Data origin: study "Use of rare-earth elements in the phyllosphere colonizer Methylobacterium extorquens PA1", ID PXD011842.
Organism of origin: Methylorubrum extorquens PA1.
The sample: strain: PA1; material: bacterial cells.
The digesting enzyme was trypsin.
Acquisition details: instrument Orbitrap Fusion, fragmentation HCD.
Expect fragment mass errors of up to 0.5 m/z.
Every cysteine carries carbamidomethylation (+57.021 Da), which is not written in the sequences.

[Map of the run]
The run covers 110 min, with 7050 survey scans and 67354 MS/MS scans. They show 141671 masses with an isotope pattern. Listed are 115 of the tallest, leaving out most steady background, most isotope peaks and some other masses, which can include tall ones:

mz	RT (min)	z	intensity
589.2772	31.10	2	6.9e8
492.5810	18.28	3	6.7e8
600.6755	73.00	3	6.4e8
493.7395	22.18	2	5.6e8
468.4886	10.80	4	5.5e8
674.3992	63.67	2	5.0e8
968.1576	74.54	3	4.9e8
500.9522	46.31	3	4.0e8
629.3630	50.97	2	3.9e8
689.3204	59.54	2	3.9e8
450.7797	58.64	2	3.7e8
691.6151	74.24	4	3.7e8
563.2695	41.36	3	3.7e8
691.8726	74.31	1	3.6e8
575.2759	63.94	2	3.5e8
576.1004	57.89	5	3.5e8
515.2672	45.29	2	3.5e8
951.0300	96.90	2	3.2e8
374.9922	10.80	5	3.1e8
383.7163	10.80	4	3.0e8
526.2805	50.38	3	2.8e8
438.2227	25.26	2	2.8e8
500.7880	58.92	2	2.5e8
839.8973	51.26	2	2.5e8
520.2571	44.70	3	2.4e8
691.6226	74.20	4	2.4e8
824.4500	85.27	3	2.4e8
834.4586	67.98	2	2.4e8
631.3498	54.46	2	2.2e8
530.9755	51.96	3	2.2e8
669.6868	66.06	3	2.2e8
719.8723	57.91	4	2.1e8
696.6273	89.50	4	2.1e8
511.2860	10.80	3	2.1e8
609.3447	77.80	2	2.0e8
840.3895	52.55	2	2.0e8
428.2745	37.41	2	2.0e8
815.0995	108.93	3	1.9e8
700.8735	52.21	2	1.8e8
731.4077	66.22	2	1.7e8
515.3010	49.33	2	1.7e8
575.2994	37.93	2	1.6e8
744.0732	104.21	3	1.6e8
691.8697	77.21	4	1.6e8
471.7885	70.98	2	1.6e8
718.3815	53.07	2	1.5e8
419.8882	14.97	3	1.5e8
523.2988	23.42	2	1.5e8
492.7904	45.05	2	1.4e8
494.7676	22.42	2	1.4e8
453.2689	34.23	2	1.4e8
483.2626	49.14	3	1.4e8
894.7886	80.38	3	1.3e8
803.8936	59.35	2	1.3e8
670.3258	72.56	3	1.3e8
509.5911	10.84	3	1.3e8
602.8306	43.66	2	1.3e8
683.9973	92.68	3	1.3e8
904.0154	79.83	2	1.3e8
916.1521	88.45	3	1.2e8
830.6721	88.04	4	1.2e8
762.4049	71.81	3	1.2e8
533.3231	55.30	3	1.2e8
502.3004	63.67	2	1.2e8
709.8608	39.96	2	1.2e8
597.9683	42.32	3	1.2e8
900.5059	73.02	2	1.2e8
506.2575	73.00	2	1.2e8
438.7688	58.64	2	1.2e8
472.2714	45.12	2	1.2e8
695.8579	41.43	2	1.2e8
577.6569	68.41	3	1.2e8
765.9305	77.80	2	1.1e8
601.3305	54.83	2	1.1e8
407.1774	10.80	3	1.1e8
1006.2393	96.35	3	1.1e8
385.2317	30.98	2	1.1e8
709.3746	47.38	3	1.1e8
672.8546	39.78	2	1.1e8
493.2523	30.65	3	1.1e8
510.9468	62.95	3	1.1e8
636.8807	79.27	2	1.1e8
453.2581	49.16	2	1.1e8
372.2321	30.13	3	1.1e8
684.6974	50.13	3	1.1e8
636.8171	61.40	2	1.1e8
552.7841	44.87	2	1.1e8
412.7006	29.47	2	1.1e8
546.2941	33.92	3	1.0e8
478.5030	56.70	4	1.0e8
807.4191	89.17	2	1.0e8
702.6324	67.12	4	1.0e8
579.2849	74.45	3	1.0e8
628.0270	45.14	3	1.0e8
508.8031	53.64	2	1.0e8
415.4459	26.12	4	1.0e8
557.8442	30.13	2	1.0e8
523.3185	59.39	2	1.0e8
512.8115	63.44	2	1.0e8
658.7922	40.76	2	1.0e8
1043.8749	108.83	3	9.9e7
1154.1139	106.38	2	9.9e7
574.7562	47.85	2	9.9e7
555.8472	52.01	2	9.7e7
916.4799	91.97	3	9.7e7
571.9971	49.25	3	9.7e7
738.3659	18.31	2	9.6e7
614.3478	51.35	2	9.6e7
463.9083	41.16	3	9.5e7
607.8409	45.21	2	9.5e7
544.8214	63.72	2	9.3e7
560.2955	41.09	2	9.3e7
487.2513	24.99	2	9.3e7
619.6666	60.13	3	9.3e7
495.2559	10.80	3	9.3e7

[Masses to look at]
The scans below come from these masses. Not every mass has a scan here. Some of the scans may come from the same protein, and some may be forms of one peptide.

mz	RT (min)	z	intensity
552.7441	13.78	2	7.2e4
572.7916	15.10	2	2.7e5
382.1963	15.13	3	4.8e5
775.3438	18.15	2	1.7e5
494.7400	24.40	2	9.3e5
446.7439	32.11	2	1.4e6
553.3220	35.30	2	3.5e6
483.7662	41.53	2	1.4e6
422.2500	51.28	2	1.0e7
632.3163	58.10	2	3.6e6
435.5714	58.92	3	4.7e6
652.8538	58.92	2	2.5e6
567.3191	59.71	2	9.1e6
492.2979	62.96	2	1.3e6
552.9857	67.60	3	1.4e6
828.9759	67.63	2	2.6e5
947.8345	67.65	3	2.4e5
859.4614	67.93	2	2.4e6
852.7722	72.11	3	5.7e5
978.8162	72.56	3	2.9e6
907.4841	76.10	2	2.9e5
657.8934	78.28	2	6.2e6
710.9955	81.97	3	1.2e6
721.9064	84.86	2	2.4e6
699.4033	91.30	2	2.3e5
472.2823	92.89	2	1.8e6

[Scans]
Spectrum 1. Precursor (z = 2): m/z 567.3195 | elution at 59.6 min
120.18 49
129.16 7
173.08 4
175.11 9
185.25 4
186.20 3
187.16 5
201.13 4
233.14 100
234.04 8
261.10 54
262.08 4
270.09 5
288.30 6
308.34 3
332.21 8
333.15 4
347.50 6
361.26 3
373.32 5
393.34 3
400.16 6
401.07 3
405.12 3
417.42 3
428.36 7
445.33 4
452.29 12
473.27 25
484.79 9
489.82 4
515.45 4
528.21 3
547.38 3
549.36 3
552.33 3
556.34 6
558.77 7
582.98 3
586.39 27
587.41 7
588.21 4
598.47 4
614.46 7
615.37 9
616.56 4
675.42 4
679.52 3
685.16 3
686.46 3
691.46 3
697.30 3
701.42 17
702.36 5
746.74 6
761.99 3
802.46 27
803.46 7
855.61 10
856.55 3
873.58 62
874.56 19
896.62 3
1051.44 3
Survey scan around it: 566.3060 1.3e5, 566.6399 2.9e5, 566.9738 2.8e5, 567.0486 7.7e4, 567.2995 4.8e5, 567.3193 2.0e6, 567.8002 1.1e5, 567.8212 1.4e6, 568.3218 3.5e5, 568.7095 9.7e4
Suggested sequence: FLATDIGQIR (confidence 99%)
From: UDP-glucose 4-epimerase (capD, A0A2N9ALR5, Methylorubrum extorquens)
Peak labels:
mz,ion
175.11,y1
288.30,y2
473.27,y4
586.39,y5
701.42,y6
802.46,y7
873.58,y8
261.10,b2
332.21,b3
484.79,y9-H2O²⁺
233.14,a2
587.41,y5 13C
702.36,y6 13C
803.46,y7 13C
874.56,y8 13C

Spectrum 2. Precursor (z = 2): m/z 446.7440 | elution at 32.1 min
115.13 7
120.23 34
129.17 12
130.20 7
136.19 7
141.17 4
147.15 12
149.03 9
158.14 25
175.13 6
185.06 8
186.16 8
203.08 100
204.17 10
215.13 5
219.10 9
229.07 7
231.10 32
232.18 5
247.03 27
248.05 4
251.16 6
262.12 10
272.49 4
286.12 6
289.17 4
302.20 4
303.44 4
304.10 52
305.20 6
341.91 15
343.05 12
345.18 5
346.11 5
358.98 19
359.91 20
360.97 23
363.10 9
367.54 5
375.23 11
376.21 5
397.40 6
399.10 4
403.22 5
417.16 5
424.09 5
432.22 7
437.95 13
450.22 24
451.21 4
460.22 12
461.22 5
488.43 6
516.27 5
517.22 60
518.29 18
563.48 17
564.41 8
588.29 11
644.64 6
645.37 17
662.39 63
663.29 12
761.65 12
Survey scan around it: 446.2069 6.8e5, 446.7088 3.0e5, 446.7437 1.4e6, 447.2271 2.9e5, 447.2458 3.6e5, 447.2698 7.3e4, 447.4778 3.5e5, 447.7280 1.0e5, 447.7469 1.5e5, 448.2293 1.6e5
Suggested sequence: MVVLSTDK (confidence 99%)
From: UDP-glucose 4-epimerase (capD, A0A2N9ALR5, Methylorubrum extorquens)
Peak labels:
mz,ion
147.15,y1
262.12,y2
363.10,y3
450.22,y4
662.39,y6
231.10,b2
129.17,y1-H2O
345.18,y3-H2O
346.11,y3-NH3
432.22,y4-H2O
645.37,y6-NH3
203.08,a2
302.20,a3
437.95,p-H2O²⁺
451.21,y4 13C
663.29,y6 13C

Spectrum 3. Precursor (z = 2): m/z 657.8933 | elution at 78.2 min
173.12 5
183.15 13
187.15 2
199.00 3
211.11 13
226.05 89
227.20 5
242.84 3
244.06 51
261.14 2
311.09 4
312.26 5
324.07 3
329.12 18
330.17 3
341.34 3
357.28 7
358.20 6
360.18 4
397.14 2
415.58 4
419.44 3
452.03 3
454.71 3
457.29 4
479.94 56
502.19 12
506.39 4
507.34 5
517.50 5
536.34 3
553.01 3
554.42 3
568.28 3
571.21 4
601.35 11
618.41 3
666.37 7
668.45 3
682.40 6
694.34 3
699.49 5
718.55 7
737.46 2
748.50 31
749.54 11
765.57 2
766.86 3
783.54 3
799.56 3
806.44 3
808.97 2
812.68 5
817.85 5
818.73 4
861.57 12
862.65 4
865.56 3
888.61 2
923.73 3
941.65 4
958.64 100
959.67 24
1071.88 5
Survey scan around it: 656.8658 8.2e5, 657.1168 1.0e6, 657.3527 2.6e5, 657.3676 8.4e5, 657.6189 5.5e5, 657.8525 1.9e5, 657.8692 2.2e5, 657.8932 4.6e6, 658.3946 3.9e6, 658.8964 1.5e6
Suggested sequence: GSVIPLFVNQIK (confidence 99%)
From: UDP-glucose 4-epimerase (capD, A0A2N9ALR5, Methylorubrum extorquens)
Peak labels:
mz,ion
502.19,y4
601.35,y5
748.50,y6
861.57,y7
958.64,y8
479.94,y8²⁺
536.34,y9²⁺
244.06,b3
357.28,b4
941.65,y8-NH3
226.05,b3-H2O
329.12,a4
749.54,y6 13C
862.65,y7 13C
959.67,y8 13C

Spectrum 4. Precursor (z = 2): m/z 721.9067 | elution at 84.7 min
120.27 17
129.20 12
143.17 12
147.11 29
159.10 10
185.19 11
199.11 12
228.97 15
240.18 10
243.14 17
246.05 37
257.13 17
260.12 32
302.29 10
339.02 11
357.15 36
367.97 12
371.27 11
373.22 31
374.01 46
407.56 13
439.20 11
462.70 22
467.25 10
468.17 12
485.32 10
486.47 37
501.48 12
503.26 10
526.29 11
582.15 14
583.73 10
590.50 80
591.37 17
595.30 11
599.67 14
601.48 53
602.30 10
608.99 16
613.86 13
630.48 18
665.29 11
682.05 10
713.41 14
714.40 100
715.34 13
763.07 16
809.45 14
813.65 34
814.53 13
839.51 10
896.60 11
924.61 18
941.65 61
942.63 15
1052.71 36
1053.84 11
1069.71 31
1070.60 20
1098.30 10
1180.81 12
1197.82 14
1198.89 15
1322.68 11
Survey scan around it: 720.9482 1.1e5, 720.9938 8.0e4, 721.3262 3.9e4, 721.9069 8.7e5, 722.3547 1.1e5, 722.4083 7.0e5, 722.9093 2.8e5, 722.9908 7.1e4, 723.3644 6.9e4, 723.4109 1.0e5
Suggested sequence: MNQQQVIDLLLK (confidence 99%)
From: UDP-glucose 4-epimerase (capD, A0A2N9ALR5, Methylorubrum extorquens)
Peak labels:
mz,ion
147.11,y1
260.12,y2
373.22,y3
486.47,y4
601.48,y5
714.40,y6
813.65,y7
407.56,y7²⁺
941.65,y8
1069.71,y9
1197.82,y10
599.67,y10²⁺
246.05,b2
374.01,b3
630.48,b5
129.20,y1-H2O
243.14,y2-NH3
924.61,y8-NH3
1180.81,y10-NH3
590.50,y10-H2O²⁺
228.97,b2-NH3
357.15,b3-NH3
485.32,b4-NH3
1052.71,y9-NH3 or b9-H2O
715.34,y6 13C
814.53,y7 13C
942.63,y8 13C

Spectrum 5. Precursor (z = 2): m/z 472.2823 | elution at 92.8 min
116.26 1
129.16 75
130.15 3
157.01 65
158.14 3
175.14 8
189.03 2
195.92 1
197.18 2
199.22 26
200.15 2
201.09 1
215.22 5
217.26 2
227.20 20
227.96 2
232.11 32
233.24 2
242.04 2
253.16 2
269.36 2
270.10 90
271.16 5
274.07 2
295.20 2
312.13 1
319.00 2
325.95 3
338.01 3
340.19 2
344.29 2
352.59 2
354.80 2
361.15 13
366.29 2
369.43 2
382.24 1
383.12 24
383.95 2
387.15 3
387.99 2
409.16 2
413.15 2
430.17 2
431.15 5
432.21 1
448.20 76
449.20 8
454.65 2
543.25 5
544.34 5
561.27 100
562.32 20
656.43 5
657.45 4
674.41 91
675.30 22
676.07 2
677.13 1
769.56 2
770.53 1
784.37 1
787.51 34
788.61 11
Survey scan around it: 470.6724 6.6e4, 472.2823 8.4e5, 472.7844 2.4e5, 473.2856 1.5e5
Suggested sequence: VGLVGVSGAGK (confidence 50%)
From: ABC transporter ATP-binding protein (KEC54_03640, A0A2N9AY46, Methylorubrum extorquens), if the peptide is right
Peak labels:
mz,ion
674.41,y8
787.51,y9
157.01,b2
270.10,b3
369.43,b4
656.43,y8-H2O
129.16,a2
675.30,y8 13C
788.61,y9 13C

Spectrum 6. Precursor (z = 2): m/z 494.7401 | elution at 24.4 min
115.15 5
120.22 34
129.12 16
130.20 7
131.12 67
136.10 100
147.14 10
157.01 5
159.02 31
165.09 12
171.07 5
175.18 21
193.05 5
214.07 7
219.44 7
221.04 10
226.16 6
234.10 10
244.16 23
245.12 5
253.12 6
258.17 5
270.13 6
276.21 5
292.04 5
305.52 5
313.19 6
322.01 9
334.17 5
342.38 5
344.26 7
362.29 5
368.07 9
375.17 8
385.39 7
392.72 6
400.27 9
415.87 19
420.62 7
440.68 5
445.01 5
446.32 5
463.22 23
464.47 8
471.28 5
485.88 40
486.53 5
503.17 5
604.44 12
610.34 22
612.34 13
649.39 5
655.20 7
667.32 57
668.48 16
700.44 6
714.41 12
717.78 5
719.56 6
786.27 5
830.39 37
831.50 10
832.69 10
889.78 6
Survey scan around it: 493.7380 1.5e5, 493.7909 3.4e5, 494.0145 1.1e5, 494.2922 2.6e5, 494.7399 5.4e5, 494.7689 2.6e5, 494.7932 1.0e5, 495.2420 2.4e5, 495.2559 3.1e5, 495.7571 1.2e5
Suggested sequence: SAYGFTQSK (confidence 99%)
From: ATP-dependent Clp protease ATP-binding subunit ClpA (clpA, A0A1S1P5W2, Methylorubrum extorquens)
Peak labels:
mz,ion
147.14,y1
234.10,y2
362.29,y3
463.22,y4
610.34,y5
667.32,y6
334.17,y6²⁺
830.39,y7
415.87,y7²⁺
159.02,b2
322.01,b3
129.12,y1-H2O
344.26,y3-H2O
649.39,y6-H2O
131.12,a2
485.88,p-H2O²⁺
120.22,imm F
136.10,imm Y
668.48,y6 13C
831.50,y7 13C

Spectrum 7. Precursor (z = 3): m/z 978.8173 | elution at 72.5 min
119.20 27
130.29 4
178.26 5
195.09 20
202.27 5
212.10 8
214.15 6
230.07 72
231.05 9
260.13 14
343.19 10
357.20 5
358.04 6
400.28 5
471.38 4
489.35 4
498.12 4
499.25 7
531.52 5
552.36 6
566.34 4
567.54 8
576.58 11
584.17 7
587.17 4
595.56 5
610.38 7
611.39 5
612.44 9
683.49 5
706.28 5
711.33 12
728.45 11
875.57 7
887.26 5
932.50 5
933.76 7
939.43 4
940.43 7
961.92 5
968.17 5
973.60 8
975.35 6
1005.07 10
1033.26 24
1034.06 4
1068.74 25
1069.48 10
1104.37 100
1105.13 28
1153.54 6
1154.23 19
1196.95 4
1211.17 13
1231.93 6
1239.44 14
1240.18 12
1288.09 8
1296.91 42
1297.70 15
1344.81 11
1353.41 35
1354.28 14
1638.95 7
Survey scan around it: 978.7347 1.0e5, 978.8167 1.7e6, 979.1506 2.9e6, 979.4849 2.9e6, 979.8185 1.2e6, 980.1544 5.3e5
Suggested sequence: none found

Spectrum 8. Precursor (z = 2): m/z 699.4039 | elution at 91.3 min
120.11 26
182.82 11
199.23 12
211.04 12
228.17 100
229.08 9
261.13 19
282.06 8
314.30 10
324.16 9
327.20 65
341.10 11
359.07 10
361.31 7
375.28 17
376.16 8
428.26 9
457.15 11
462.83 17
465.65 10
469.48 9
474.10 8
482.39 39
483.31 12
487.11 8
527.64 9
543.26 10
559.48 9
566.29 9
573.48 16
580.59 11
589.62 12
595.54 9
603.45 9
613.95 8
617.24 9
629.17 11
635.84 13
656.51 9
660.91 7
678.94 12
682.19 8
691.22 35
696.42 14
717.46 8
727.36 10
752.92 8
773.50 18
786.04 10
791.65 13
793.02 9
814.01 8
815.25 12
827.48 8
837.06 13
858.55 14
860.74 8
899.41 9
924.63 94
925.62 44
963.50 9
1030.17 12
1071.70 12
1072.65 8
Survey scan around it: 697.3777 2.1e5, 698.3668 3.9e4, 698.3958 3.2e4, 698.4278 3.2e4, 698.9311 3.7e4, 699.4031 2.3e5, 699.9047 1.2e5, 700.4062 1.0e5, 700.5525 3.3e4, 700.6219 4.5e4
Suggested sequence: LNVFPMTLPPLR (confidence 99%)
From: DNA-binding transcriptional regulator NtrC (TK0001_3040, A0A2N9AQS1, Methylorubrum extorquens)
Peak labels:
mz,ion
482.39,y4
595.54,y5
696.42,y6
827.48,y7
924.63,y8
462.83,y8²⁺
1071.70,y9
228.17,b2
327.20,b3
120.11,imm F
483.31,y4 13C
925.62,y8 13C
1072.65,y9 13C

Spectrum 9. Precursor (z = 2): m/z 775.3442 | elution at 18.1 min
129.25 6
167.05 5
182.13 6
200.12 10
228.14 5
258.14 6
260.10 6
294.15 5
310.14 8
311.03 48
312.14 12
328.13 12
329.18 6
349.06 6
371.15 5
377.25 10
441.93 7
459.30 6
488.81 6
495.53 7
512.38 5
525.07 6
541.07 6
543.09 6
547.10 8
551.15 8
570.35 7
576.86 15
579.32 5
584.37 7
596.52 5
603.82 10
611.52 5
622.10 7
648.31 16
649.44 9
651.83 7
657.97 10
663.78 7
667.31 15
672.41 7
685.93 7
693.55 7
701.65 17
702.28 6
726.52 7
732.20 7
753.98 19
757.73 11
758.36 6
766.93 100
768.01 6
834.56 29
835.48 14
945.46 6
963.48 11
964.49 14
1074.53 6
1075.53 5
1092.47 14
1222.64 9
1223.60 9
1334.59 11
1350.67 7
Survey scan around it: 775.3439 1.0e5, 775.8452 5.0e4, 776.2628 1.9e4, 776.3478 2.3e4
Suggested sequence: QAQMQEGEAAETEK (confidence 99%)
From: DUF502 domain-containing protein (TK0001_1291, A0A2N9AKT1, Methylorubrum extorquens)
Peak labels:
mz,ion
377.25,y3
648.31,y6
834.56,y8
963.48,y9
1222.64,y11
1350.67,y12
200.12,b2
328.13,b3
459.30,b4
258.14,y2-H2O
1074.53,y10-NH3
182.13,b2-H2O
310.14,b3-H2O
311.03,b3-NH3
570.35,b5-NH3
649.44,y6 13C
835.48,y8 13C

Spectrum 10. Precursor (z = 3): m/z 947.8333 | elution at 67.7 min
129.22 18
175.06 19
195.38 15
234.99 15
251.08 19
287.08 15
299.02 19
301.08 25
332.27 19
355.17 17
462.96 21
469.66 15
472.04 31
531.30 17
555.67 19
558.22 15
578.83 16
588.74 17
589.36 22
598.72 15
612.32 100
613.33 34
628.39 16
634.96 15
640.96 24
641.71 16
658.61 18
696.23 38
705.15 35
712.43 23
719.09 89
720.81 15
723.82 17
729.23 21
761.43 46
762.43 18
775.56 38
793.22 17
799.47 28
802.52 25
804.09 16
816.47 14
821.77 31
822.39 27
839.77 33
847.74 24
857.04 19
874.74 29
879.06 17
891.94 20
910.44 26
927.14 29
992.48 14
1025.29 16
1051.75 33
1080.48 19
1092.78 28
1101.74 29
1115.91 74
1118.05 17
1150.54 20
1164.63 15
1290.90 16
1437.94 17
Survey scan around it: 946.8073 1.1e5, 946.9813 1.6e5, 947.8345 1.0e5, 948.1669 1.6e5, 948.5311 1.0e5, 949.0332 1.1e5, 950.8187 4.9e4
Suggested sequence: RLGATRPGDADGLGVIPTPEQGVPPAGSGV (confidence 90%)
From: Uncharacterized protein (BK022_13715, A0A1S1P6H4, Methylorubrum extorquens)
Peak labels:
mz,ion
175.06,y2
462.96,b9²⁺
640.96,b13²⁺
719.09,b15²⁺
775.56,b16²⁺
874.74,b18²⁺
1051.75,b21²⁺
1080.48,b22²⁺
1290.90,b27²⁺
301.08,y4-H2O
1150.54,b12-NH3
129.22,a1

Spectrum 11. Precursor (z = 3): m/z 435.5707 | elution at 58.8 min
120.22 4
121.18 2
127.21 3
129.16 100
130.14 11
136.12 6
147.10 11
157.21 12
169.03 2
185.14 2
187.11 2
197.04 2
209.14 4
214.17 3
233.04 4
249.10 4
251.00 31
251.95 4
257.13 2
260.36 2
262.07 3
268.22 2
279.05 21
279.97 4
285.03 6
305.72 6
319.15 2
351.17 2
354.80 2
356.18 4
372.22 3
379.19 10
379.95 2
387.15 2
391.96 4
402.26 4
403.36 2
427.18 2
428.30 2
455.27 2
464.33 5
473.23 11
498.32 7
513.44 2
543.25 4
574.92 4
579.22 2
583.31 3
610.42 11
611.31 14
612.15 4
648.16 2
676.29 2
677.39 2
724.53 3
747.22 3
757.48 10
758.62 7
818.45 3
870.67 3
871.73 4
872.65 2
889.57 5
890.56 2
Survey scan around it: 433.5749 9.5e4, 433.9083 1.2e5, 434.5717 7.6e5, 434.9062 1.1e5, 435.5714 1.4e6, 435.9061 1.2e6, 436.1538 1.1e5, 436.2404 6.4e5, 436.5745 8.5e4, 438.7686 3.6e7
Suggested sequence: GVDYIFHAAALK (confidence 99%)
From: UDP-glucose 4-epimerase (capD, A0A2N9ALR5, Methylorubrum extorquens)
Peak labels:
mz,ion
147.10,y1
260.36,y2
402.26,y4
473.23,y5
610.42,y6
305.72,y6²⁺
757.48,y7
379.19,y7²⁺
870.67,y8
574.92,y10²⁺
157.21,b2
129.16,a2 or y1-H2O
120.22,imm F
136.12,imm Y
403.36,y4 13C

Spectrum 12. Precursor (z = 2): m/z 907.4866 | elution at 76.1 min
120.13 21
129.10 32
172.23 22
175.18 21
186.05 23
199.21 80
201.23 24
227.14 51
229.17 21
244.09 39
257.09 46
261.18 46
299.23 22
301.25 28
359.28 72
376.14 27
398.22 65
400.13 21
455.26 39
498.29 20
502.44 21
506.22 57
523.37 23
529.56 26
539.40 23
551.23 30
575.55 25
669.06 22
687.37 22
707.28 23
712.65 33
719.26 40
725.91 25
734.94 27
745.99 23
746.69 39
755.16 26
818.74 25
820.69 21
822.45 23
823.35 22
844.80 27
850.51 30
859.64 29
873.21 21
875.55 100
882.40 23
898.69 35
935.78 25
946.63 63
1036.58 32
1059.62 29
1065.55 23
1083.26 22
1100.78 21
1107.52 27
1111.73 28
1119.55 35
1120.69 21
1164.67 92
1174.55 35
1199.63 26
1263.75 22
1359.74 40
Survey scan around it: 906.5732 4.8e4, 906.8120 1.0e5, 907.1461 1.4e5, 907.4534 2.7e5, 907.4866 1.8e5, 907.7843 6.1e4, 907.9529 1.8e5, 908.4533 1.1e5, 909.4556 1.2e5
Suggested sequence: ILIDGQDIAGVTQDSLR (confidence 99%)
From: ABC transporter ATP-binding protein (KEC54_03640, A0A2N9AY46, Methylorubrum extorquens)
Peak labels:
mz,ion
175.18,y1
719.26,y6
875.55,y8
946.63,y9
1059.62,y10
1174.55,y11
1359.74,y13
227.14,b2
455.26,b4
755.16,b7
850.51,b8-H2O
199.21,a2
898.69,p-H2O²⁺

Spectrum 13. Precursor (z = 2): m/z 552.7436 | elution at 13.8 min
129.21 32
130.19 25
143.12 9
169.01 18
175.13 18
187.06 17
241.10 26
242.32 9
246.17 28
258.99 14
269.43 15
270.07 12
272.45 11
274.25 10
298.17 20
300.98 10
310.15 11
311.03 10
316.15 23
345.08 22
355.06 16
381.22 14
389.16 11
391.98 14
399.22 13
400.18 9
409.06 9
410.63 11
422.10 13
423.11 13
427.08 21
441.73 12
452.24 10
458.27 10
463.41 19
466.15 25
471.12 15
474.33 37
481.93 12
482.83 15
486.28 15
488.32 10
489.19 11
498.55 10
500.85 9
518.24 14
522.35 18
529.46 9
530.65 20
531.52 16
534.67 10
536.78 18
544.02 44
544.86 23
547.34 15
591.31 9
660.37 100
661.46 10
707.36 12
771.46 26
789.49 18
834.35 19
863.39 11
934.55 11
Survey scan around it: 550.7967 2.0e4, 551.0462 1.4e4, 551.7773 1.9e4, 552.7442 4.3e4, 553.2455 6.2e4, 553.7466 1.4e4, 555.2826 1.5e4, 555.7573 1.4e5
Suggested sequence: EGEEGEEVAR (confidence 99%)
From: Mechanosensitive ion channel family protein (KEC54_27525, A0AAX3WES0, Methylorubrum extorquens)
Peak labels:
mz,ion
175.13,y1
246.17,y2
474.33,y4
660.37,y6
789.49,y7
488.32,y9²⁺
187.06,b2
316.15,b3
169.01,b2-H2O
298.17,b3-H2O
427.08,b4-H2O
544.02,p-H2O²⁺
661.46,y6 13C

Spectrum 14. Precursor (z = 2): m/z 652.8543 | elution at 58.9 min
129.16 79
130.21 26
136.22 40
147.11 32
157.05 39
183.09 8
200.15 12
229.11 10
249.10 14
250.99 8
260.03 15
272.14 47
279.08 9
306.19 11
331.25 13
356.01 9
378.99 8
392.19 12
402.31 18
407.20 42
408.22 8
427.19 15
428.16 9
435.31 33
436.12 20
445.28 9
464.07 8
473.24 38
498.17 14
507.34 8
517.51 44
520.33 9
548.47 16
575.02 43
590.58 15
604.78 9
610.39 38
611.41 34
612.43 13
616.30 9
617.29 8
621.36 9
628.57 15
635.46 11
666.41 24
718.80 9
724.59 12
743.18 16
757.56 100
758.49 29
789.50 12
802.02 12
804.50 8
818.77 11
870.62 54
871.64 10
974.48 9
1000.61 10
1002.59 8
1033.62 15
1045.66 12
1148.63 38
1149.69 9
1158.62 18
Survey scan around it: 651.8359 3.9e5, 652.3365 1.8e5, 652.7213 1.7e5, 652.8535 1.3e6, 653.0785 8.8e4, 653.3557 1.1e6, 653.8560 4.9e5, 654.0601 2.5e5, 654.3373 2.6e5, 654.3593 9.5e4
Same neutral mass as scan 11, at another charge and at about the same time. Shared peaks include that scan's b2, y1, y4, y5, y6, y7, y8 and y10²⁺.
Suggested sequence: GVDYIFHAAALK (confidence 99%)
From: UDP-glucose 4-epimerase (capD, A0A2N9ALR5, Methylorubrum extorquens)
Peak labels:
mz,ion
147.11,y1
331.25,y3
402.31,y4
473.24,y5
610.39,y6
757.56,y7
870.62,y8
1033.62,y9
517.51,y9²⁺
1148.63,y10
575.02,y10²⁺
157.05,b2
272.14,b3
435.31,b4
974.48,b9
1045.66,b10
1158.62,b11
129.16,a2
407.20,a4
520.33,a5
136.22,imm Y
758.49,y7 13C
871.64,y8 13C
1149.69,y10 13C

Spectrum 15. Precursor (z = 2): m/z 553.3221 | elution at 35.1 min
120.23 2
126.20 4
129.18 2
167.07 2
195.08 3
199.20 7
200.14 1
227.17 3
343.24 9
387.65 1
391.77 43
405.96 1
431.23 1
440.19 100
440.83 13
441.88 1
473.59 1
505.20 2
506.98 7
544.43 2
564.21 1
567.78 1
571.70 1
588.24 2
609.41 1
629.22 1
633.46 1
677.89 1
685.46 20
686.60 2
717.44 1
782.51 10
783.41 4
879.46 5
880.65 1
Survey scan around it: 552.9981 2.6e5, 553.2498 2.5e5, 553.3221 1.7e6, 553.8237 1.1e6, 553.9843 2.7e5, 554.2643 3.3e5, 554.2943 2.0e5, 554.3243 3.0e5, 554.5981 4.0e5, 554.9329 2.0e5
Suggested sequence: LLPPPTRPAGS (confidence 90%)
From: a variant or close relative of Uncharacterized protein (KEC54_25970, A0AAX3WN56, Methylorubrum extorquens)
Peak labels:
mz,ion
685.46,y7
343.24,y7²⁺
782.51,y8
391.77,y8²⁺
879.46,y9
440.19,y9²⁺
227.17,b2
199.20,a2
686.60,y7 13C
783.41,y8 13C
880.65,y9 13C

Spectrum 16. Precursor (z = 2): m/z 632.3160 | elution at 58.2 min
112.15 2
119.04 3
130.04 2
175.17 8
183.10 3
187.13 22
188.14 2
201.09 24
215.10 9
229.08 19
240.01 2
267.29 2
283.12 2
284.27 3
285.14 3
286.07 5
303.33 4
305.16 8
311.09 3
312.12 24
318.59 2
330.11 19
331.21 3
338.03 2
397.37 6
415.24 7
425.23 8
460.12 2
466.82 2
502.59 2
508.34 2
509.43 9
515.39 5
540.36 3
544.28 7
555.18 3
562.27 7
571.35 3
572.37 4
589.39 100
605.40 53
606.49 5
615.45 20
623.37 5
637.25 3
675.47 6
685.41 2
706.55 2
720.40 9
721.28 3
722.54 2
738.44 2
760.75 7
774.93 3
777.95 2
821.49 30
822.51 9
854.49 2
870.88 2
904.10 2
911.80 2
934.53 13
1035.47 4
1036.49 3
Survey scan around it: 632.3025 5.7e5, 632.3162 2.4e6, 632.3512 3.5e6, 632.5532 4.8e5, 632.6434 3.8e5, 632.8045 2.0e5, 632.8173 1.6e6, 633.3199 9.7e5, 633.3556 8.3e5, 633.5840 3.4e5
Suggested sequence: DLTITDPTMTR (confidence 99%)
From: UDP-glucose 4-epimerase (capD, A0A2N9ALR5, Methylorubrum extorquens)
Peak labels:
mz,ion
175.17,y1
508.34,y4
605.40,y5
720.40,y6
821.49,y7
934.53,y8
1035.47,y9
229.08,b2
330.11,b3
544.28,b5
509.43,y9-H2O²⁺
312.12,b3-H2O
425.23,b4-H2O
738.44,b7-H2O
201.09,a2
415.24,a4
606.49,y5 13C
721.28,y6 13C
822.51,y7 13C
1036.49,y9 13C

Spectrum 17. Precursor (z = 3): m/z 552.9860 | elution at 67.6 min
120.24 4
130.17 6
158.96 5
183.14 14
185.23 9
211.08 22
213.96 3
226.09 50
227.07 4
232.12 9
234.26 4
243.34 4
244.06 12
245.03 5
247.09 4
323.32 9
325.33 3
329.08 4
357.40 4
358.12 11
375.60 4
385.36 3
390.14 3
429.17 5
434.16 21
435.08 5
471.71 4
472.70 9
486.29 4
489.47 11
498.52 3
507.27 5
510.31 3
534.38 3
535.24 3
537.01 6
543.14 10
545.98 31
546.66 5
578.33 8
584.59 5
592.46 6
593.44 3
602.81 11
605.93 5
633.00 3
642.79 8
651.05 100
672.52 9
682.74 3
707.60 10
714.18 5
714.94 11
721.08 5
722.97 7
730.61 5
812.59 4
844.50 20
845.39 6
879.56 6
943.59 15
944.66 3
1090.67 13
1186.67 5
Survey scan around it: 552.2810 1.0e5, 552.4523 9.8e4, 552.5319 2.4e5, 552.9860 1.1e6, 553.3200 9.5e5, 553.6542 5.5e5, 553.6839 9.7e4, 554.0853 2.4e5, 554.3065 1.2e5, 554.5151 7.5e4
Relative to scan 3, this peptide measures about 342.16 Da heavier. Recurring here: scan 3's b3 and b4. Shifted by that mass, divided by the ion's charge: scan 3's y4 to 844.50 (y7 here), y5 to 943.59 (y8 here), y6 to 1090.67 (y9 here), y8²⁺ to 651.05 (y11²⁺ here), y9²⁺ to 707.60 (y12²⁺ here).
Suggested sequence: GSVIPLFVNQIKEGR (confidence 99%)
From: UDP-glucose 4-epimerase (capD, A0A2N9ALR5, Methylorubrum extorquens)
Peak labels:
mz,ion
232.12,y2
489.47,y4
730.61,y6
844.50,y7
943.59,y8
472.70,y8²⁺
1090.67,y9
545.98,y9²⁺
602.81,y10²⁺
651.05,y11²⁺
707.60,y12²⁺
244.06,b3
357.40,b4
358.12,b7²⁺
226.09,b3-H2O
120.24,imm F
845.39,y7 13C
944.66,y8 13C

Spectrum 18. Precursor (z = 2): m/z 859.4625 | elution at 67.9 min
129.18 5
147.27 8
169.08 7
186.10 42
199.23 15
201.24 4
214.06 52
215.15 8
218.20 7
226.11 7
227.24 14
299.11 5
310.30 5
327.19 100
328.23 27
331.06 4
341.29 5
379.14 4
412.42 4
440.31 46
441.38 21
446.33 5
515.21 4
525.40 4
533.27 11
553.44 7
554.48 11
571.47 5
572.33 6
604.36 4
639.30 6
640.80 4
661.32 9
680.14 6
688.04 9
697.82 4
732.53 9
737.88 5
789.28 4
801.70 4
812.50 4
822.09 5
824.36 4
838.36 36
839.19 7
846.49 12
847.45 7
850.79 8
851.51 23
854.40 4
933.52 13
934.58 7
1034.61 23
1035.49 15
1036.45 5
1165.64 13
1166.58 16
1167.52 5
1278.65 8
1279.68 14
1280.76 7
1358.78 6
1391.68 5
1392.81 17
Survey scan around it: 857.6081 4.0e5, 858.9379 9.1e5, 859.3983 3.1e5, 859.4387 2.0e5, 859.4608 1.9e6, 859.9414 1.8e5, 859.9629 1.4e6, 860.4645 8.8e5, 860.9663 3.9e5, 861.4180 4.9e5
Suggested sequence: NVIIIMTSNAGASDLAK (confidence 99%)
From: ATP-dependent Clp protease ATP-binding subunit ClpA (clpA, A0A1S1P5W2, Methylorubrum extorquens)
Peak labels:
mz,ion
147.27,y1
218.20,y2
446.33,y4
533.27,y5
604.36,y6
661.32,y7
732.53,y8
846.49,y9
933.52,y10
1034.61,y11
1165.64,y12
1278.65,y13
1391.68,y14
214.06,b2
327.19,b3
440.31,b4
553.44,b5
129.18,y1-H2O
201.24,y2-NH3
515.21,y5-H2O
310.30,b3-NH3
854.40,b8-H2O
186.10,a2
412.42,a4
525.40,a5
847.45,y9 13C
934.58,y10 13C
1035.49,y11 13C

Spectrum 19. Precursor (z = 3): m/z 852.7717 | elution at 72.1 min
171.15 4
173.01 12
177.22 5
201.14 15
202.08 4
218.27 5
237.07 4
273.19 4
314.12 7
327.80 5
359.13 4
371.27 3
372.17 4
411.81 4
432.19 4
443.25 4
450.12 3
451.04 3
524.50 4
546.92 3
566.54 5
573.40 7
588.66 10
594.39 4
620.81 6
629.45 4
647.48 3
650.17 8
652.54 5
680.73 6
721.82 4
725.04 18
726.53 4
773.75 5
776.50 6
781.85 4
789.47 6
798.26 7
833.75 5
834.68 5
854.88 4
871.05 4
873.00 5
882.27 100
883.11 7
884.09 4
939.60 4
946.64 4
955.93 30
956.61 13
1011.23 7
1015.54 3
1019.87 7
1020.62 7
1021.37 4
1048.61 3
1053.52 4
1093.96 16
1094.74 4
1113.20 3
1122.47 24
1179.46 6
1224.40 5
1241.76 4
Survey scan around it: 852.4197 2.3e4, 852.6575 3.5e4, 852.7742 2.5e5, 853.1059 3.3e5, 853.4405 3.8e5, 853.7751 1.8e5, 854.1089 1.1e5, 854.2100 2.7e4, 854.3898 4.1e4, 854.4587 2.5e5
Suggested sequence: AELGFEFPAGPVTPKPETDVANAAK (confidence 99%)
From: ATP-dependent Clp protease ATP-binding subunit ClpA (clpA, A0A1S1P5W2, Methylorubrum extorquens)
Peak labels:
mz,ion
218.27,y2
573.40,y6
789.47,y8
1015.54,y10
620.81,y12²⁺
882.27,y18²⁺
588.66,y18³⁺
955.93,y19²⁺
1093.96,y21²⁺
1122.47,y22²⁺
201.14,b2
371.27,b4
647.48,b6
776.50,b7-H2O
173.01,a2

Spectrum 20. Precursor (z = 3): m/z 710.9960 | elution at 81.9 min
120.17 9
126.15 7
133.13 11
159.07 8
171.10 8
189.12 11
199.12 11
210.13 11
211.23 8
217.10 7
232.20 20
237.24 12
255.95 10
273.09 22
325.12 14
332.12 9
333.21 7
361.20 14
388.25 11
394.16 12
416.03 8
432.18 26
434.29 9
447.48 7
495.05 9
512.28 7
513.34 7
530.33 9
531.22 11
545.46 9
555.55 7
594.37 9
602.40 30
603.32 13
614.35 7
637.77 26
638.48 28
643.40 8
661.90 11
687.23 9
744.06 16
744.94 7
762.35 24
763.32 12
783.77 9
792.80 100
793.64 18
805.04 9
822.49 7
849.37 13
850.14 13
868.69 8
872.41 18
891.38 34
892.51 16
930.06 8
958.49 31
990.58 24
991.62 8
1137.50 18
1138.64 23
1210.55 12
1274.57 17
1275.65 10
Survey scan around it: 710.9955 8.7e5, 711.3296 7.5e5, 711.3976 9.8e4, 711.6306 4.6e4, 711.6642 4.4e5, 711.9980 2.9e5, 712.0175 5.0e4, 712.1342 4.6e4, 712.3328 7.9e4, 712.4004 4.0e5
Suggested sequence: ESGCNPLVHFVECGLAEGR (confidence 99%)
From: Uncharacterized protein (KEC54_25970, A0AAX3WN56, Methylorubrum extorquens)
Peak labels:
mz,ion
232.20,y2
361.20,y3
432.18,y4
602.40,y6
762.35,y7
891.38,y8
990.58,y9
1137.50,y10
1274.57,y11
637.77,y11²⁺
687.23,y12²⁺
744.06,y13²⁺
792.80,y14²⁺
849.37,y15²⁺
217.10,b2
199.12,b2-H2O
416.03,b4-H2O
531.22,b5-NH3
189.12,a2
120.17,imm F
603.32,y6 13C
763.32,y7 13C
892.51,y8 13C
991.62,y9 13C
1275.65,y11 13C

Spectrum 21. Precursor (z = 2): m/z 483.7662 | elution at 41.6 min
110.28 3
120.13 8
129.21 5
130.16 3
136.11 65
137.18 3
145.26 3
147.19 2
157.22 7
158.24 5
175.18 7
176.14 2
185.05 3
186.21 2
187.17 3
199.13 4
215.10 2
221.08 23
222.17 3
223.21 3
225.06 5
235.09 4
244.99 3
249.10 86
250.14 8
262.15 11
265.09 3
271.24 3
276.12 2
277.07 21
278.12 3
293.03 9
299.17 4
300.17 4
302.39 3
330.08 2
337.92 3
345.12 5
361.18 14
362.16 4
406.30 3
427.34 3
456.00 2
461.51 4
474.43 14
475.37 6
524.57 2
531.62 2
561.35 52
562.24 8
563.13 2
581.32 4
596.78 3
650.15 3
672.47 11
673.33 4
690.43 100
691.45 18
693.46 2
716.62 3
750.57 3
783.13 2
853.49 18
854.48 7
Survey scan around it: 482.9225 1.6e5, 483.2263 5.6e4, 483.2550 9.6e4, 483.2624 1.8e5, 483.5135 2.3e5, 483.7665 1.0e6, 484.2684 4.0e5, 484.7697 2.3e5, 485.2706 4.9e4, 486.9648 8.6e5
Suggested sequence: LYESLVSR (confidence 99%)
From: UDP-glucose 4-epimerase (capD, A0A2N9ALR5, Methylorubrum extorquens)
Peak labels:
mz,ion
175.18,y1
262.15,y2
361.18,y3
474.43,y4
561.35,y5
690.43,y6
853.49,y7
277.07,b2
406.30,b3
157.22,y1-H2O
672.47,y6-H2O
249.10,a2
136.11,imm Y
362.16,y3 13C
475.37,y4 13C
562.24,y5 13C
691.45,y6 13C
854.48,y7 13C

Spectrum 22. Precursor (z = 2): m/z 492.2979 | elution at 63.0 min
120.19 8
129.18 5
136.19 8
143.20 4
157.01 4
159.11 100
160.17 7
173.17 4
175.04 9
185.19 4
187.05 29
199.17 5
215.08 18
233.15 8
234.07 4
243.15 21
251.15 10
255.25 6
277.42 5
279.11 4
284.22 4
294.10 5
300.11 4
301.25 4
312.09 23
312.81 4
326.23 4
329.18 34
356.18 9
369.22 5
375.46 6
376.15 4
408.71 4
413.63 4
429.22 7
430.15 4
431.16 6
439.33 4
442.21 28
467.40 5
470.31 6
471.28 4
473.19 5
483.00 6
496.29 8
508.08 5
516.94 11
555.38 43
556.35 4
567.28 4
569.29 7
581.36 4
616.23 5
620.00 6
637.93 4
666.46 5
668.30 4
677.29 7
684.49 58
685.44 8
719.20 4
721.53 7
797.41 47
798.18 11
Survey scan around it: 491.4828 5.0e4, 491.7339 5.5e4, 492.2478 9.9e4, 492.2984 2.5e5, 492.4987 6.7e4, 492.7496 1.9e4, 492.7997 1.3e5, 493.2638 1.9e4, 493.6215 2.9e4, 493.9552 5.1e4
Suggested sequence: SVIELLGPR (confidence 99%)
From: Mechanosensitive ion channel family protein (KEC54_27525, A0AAX3WES0, Methylorubrum extorquens)
Peak labels:
mz,ion
175.04,y1
329.18,y3
442.21,y4
555.38,y5
684.49,y6
797.41,y7
187.05,b2
300.11,b3
429.22,b4
312.09,y3-NH3
666.46,y6-H2O
159.11,a2
556.35,y5 13C
685.44,y6 13C

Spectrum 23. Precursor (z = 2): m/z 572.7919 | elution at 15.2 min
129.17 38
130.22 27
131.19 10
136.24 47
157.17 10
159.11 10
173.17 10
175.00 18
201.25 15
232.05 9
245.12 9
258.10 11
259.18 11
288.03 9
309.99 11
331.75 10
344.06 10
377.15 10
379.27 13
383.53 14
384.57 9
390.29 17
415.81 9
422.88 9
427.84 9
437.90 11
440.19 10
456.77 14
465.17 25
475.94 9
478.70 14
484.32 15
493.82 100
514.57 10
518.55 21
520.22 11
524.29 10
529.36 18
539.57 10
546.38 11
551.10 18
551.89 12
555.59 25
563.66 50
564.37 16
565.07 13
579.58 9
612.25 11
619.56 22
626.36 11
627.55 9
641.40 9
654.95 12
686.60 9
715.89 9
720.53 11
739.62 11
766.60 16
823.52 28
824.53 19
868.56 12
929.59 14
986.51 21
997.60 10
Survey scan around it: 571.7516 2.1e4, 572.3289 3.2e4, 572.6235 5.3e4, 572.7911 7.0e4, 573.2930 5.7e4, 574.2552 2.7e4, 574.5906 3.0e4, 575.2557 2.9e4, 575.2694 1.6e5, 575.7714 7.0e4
Relative to scan 6, this peptide measures about 156.10 Da heavier. The peaks in common include scan 6's b2. Moved by the same mass: scan 6's y2 to 390.29 (y3 here), y3 to 518.55 (y4 here), y4 to 619.56 (y5 here), y5 to 766.60 (y6 here), y6 to 823.52 (y7 here).
Suggested sequence: SAYGFTQSKR (confidence 99%)
From: ATP-dependent Clp protease ATP-binding subunit ClpA (clpA, A0A1S1P5W2, Methylorubrum extorquens)
Peak labels:
mz,ion
175.00,y1
390.29,y3
518.55,y4
619.56,y5
766.60,y6
823.52,y7
986.51,y8
493.82,y8²⁺
529.36,y9²⁺
159.11,b2
379.27,b4
157.17,y1-H2O
563.66,p-H2O²⁺
136.24,imm Y

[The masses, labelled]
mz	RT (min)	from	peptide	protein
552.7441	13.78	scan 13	EGEEGEEVAR	Mechanosensitive ion channel family protein (A0AAX3WES0)
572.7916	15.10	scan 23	SAYGFTQSKR	clpA
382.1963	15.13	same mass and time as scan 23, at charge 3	SAYGFTQSKR	clpA
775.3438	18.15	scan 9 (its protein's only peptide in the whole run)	QAQMQEGEAAETEK	DUF502 domain-containing protein (A0A2N9AKT1) (rests on one peptide)
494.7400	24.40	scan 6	SAYGFTQSK	clpA
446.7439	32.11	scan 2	MVVLSTDK	capD
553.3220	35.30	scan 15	LLPPPTRPAGS	a variant or close relative of Uncharacterized protein (A0AAX3WN56)
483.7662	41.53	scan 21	LYESLVSR	capD
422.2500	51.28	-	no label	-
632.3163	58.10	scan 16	DLTITDPTMTR	capD
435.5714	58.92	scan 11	GVDYIFHAAALK	capD
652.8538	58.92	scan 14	GVDYIFHAAALK	capD
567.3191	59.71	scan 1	FLATDIGQIR	capD
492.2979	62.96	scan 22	SVIELLGPR	Mechanosensitive ion channel family protein (A0AAX3WES0)
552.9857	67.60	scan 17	GSVIPLFVNQIKEGR	capD
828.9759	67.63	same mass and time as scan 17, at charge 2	GSVIPLFVNQIKEGR	capD
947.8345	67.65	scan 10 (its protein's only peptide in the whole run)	RLGATRPGDADGLGVIPTPEQGVPPAGSGV	Uncharacterized protein (A0A1S1P6H4) (rests on one peptide)
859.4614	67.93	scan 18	NVIIIMTSNAGASDLAK	clpA
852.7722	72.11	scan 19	AELGFEFPAGPVTPKPETDVANAAK	clpA
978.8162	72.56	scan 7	no label	-
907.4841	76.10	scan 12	ILIDGQDIAGVTQDSLR	ABC transporter ATP-binding protein (A0A2N9AY46)
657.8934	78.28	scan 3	GSVIPLFVNQIK	capD
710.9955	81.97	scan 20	ESGCNPLVHFVECGLAEGR	Uncharacterized protein (A0AAX3WN56)
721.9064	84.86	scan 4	MNQQQVIDLLLK	capD
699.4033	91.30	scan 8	LNVFPMTLPPLR	DNA-binding transcriptional regulator NtrC (A0A2N9AQS1)
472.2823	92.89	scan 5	VGLVGVSGAGK (uncertain)	ABC transporter ATP-binding protein (A0A2N9AY46), if the peptide is right

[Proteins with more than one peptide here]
- Scans 1, 2, 3, 4, 11, 14, 16, 17 and 21: 8 peptides of UDP-glucose 4-epimerase (capD, A0A2N9ALR5, Methylorubrum extorquens). These scans cover residues 24-33, 73-84, 119-126, 172-197, 259-266 and 315-326 of its 344 residues.
- Scans 6, 18, 19 and 23: 4 peptides of ATP-dependent Clp protease ATP-binding subunit ClpA (clpA, A0A1S1P5W2, Methylorubrum extorquens). These scans cover residues 612-638 and 761-785 of its 827 residues.
- Scans 13 and 22: 2 peptides of Mechanosensitive ion channel family protein (KEC54_27525, A0AAX3WES0, Methylorubrum extorquens). These scans cover residues 137-145 and 162-171 of its 909 residues.
- Scans 15 and 20: 2 peptides of Uncharacterized protein (KEC54_25970, A0AAX3WN56, Methylorubrum extorquens) or of its close relatives.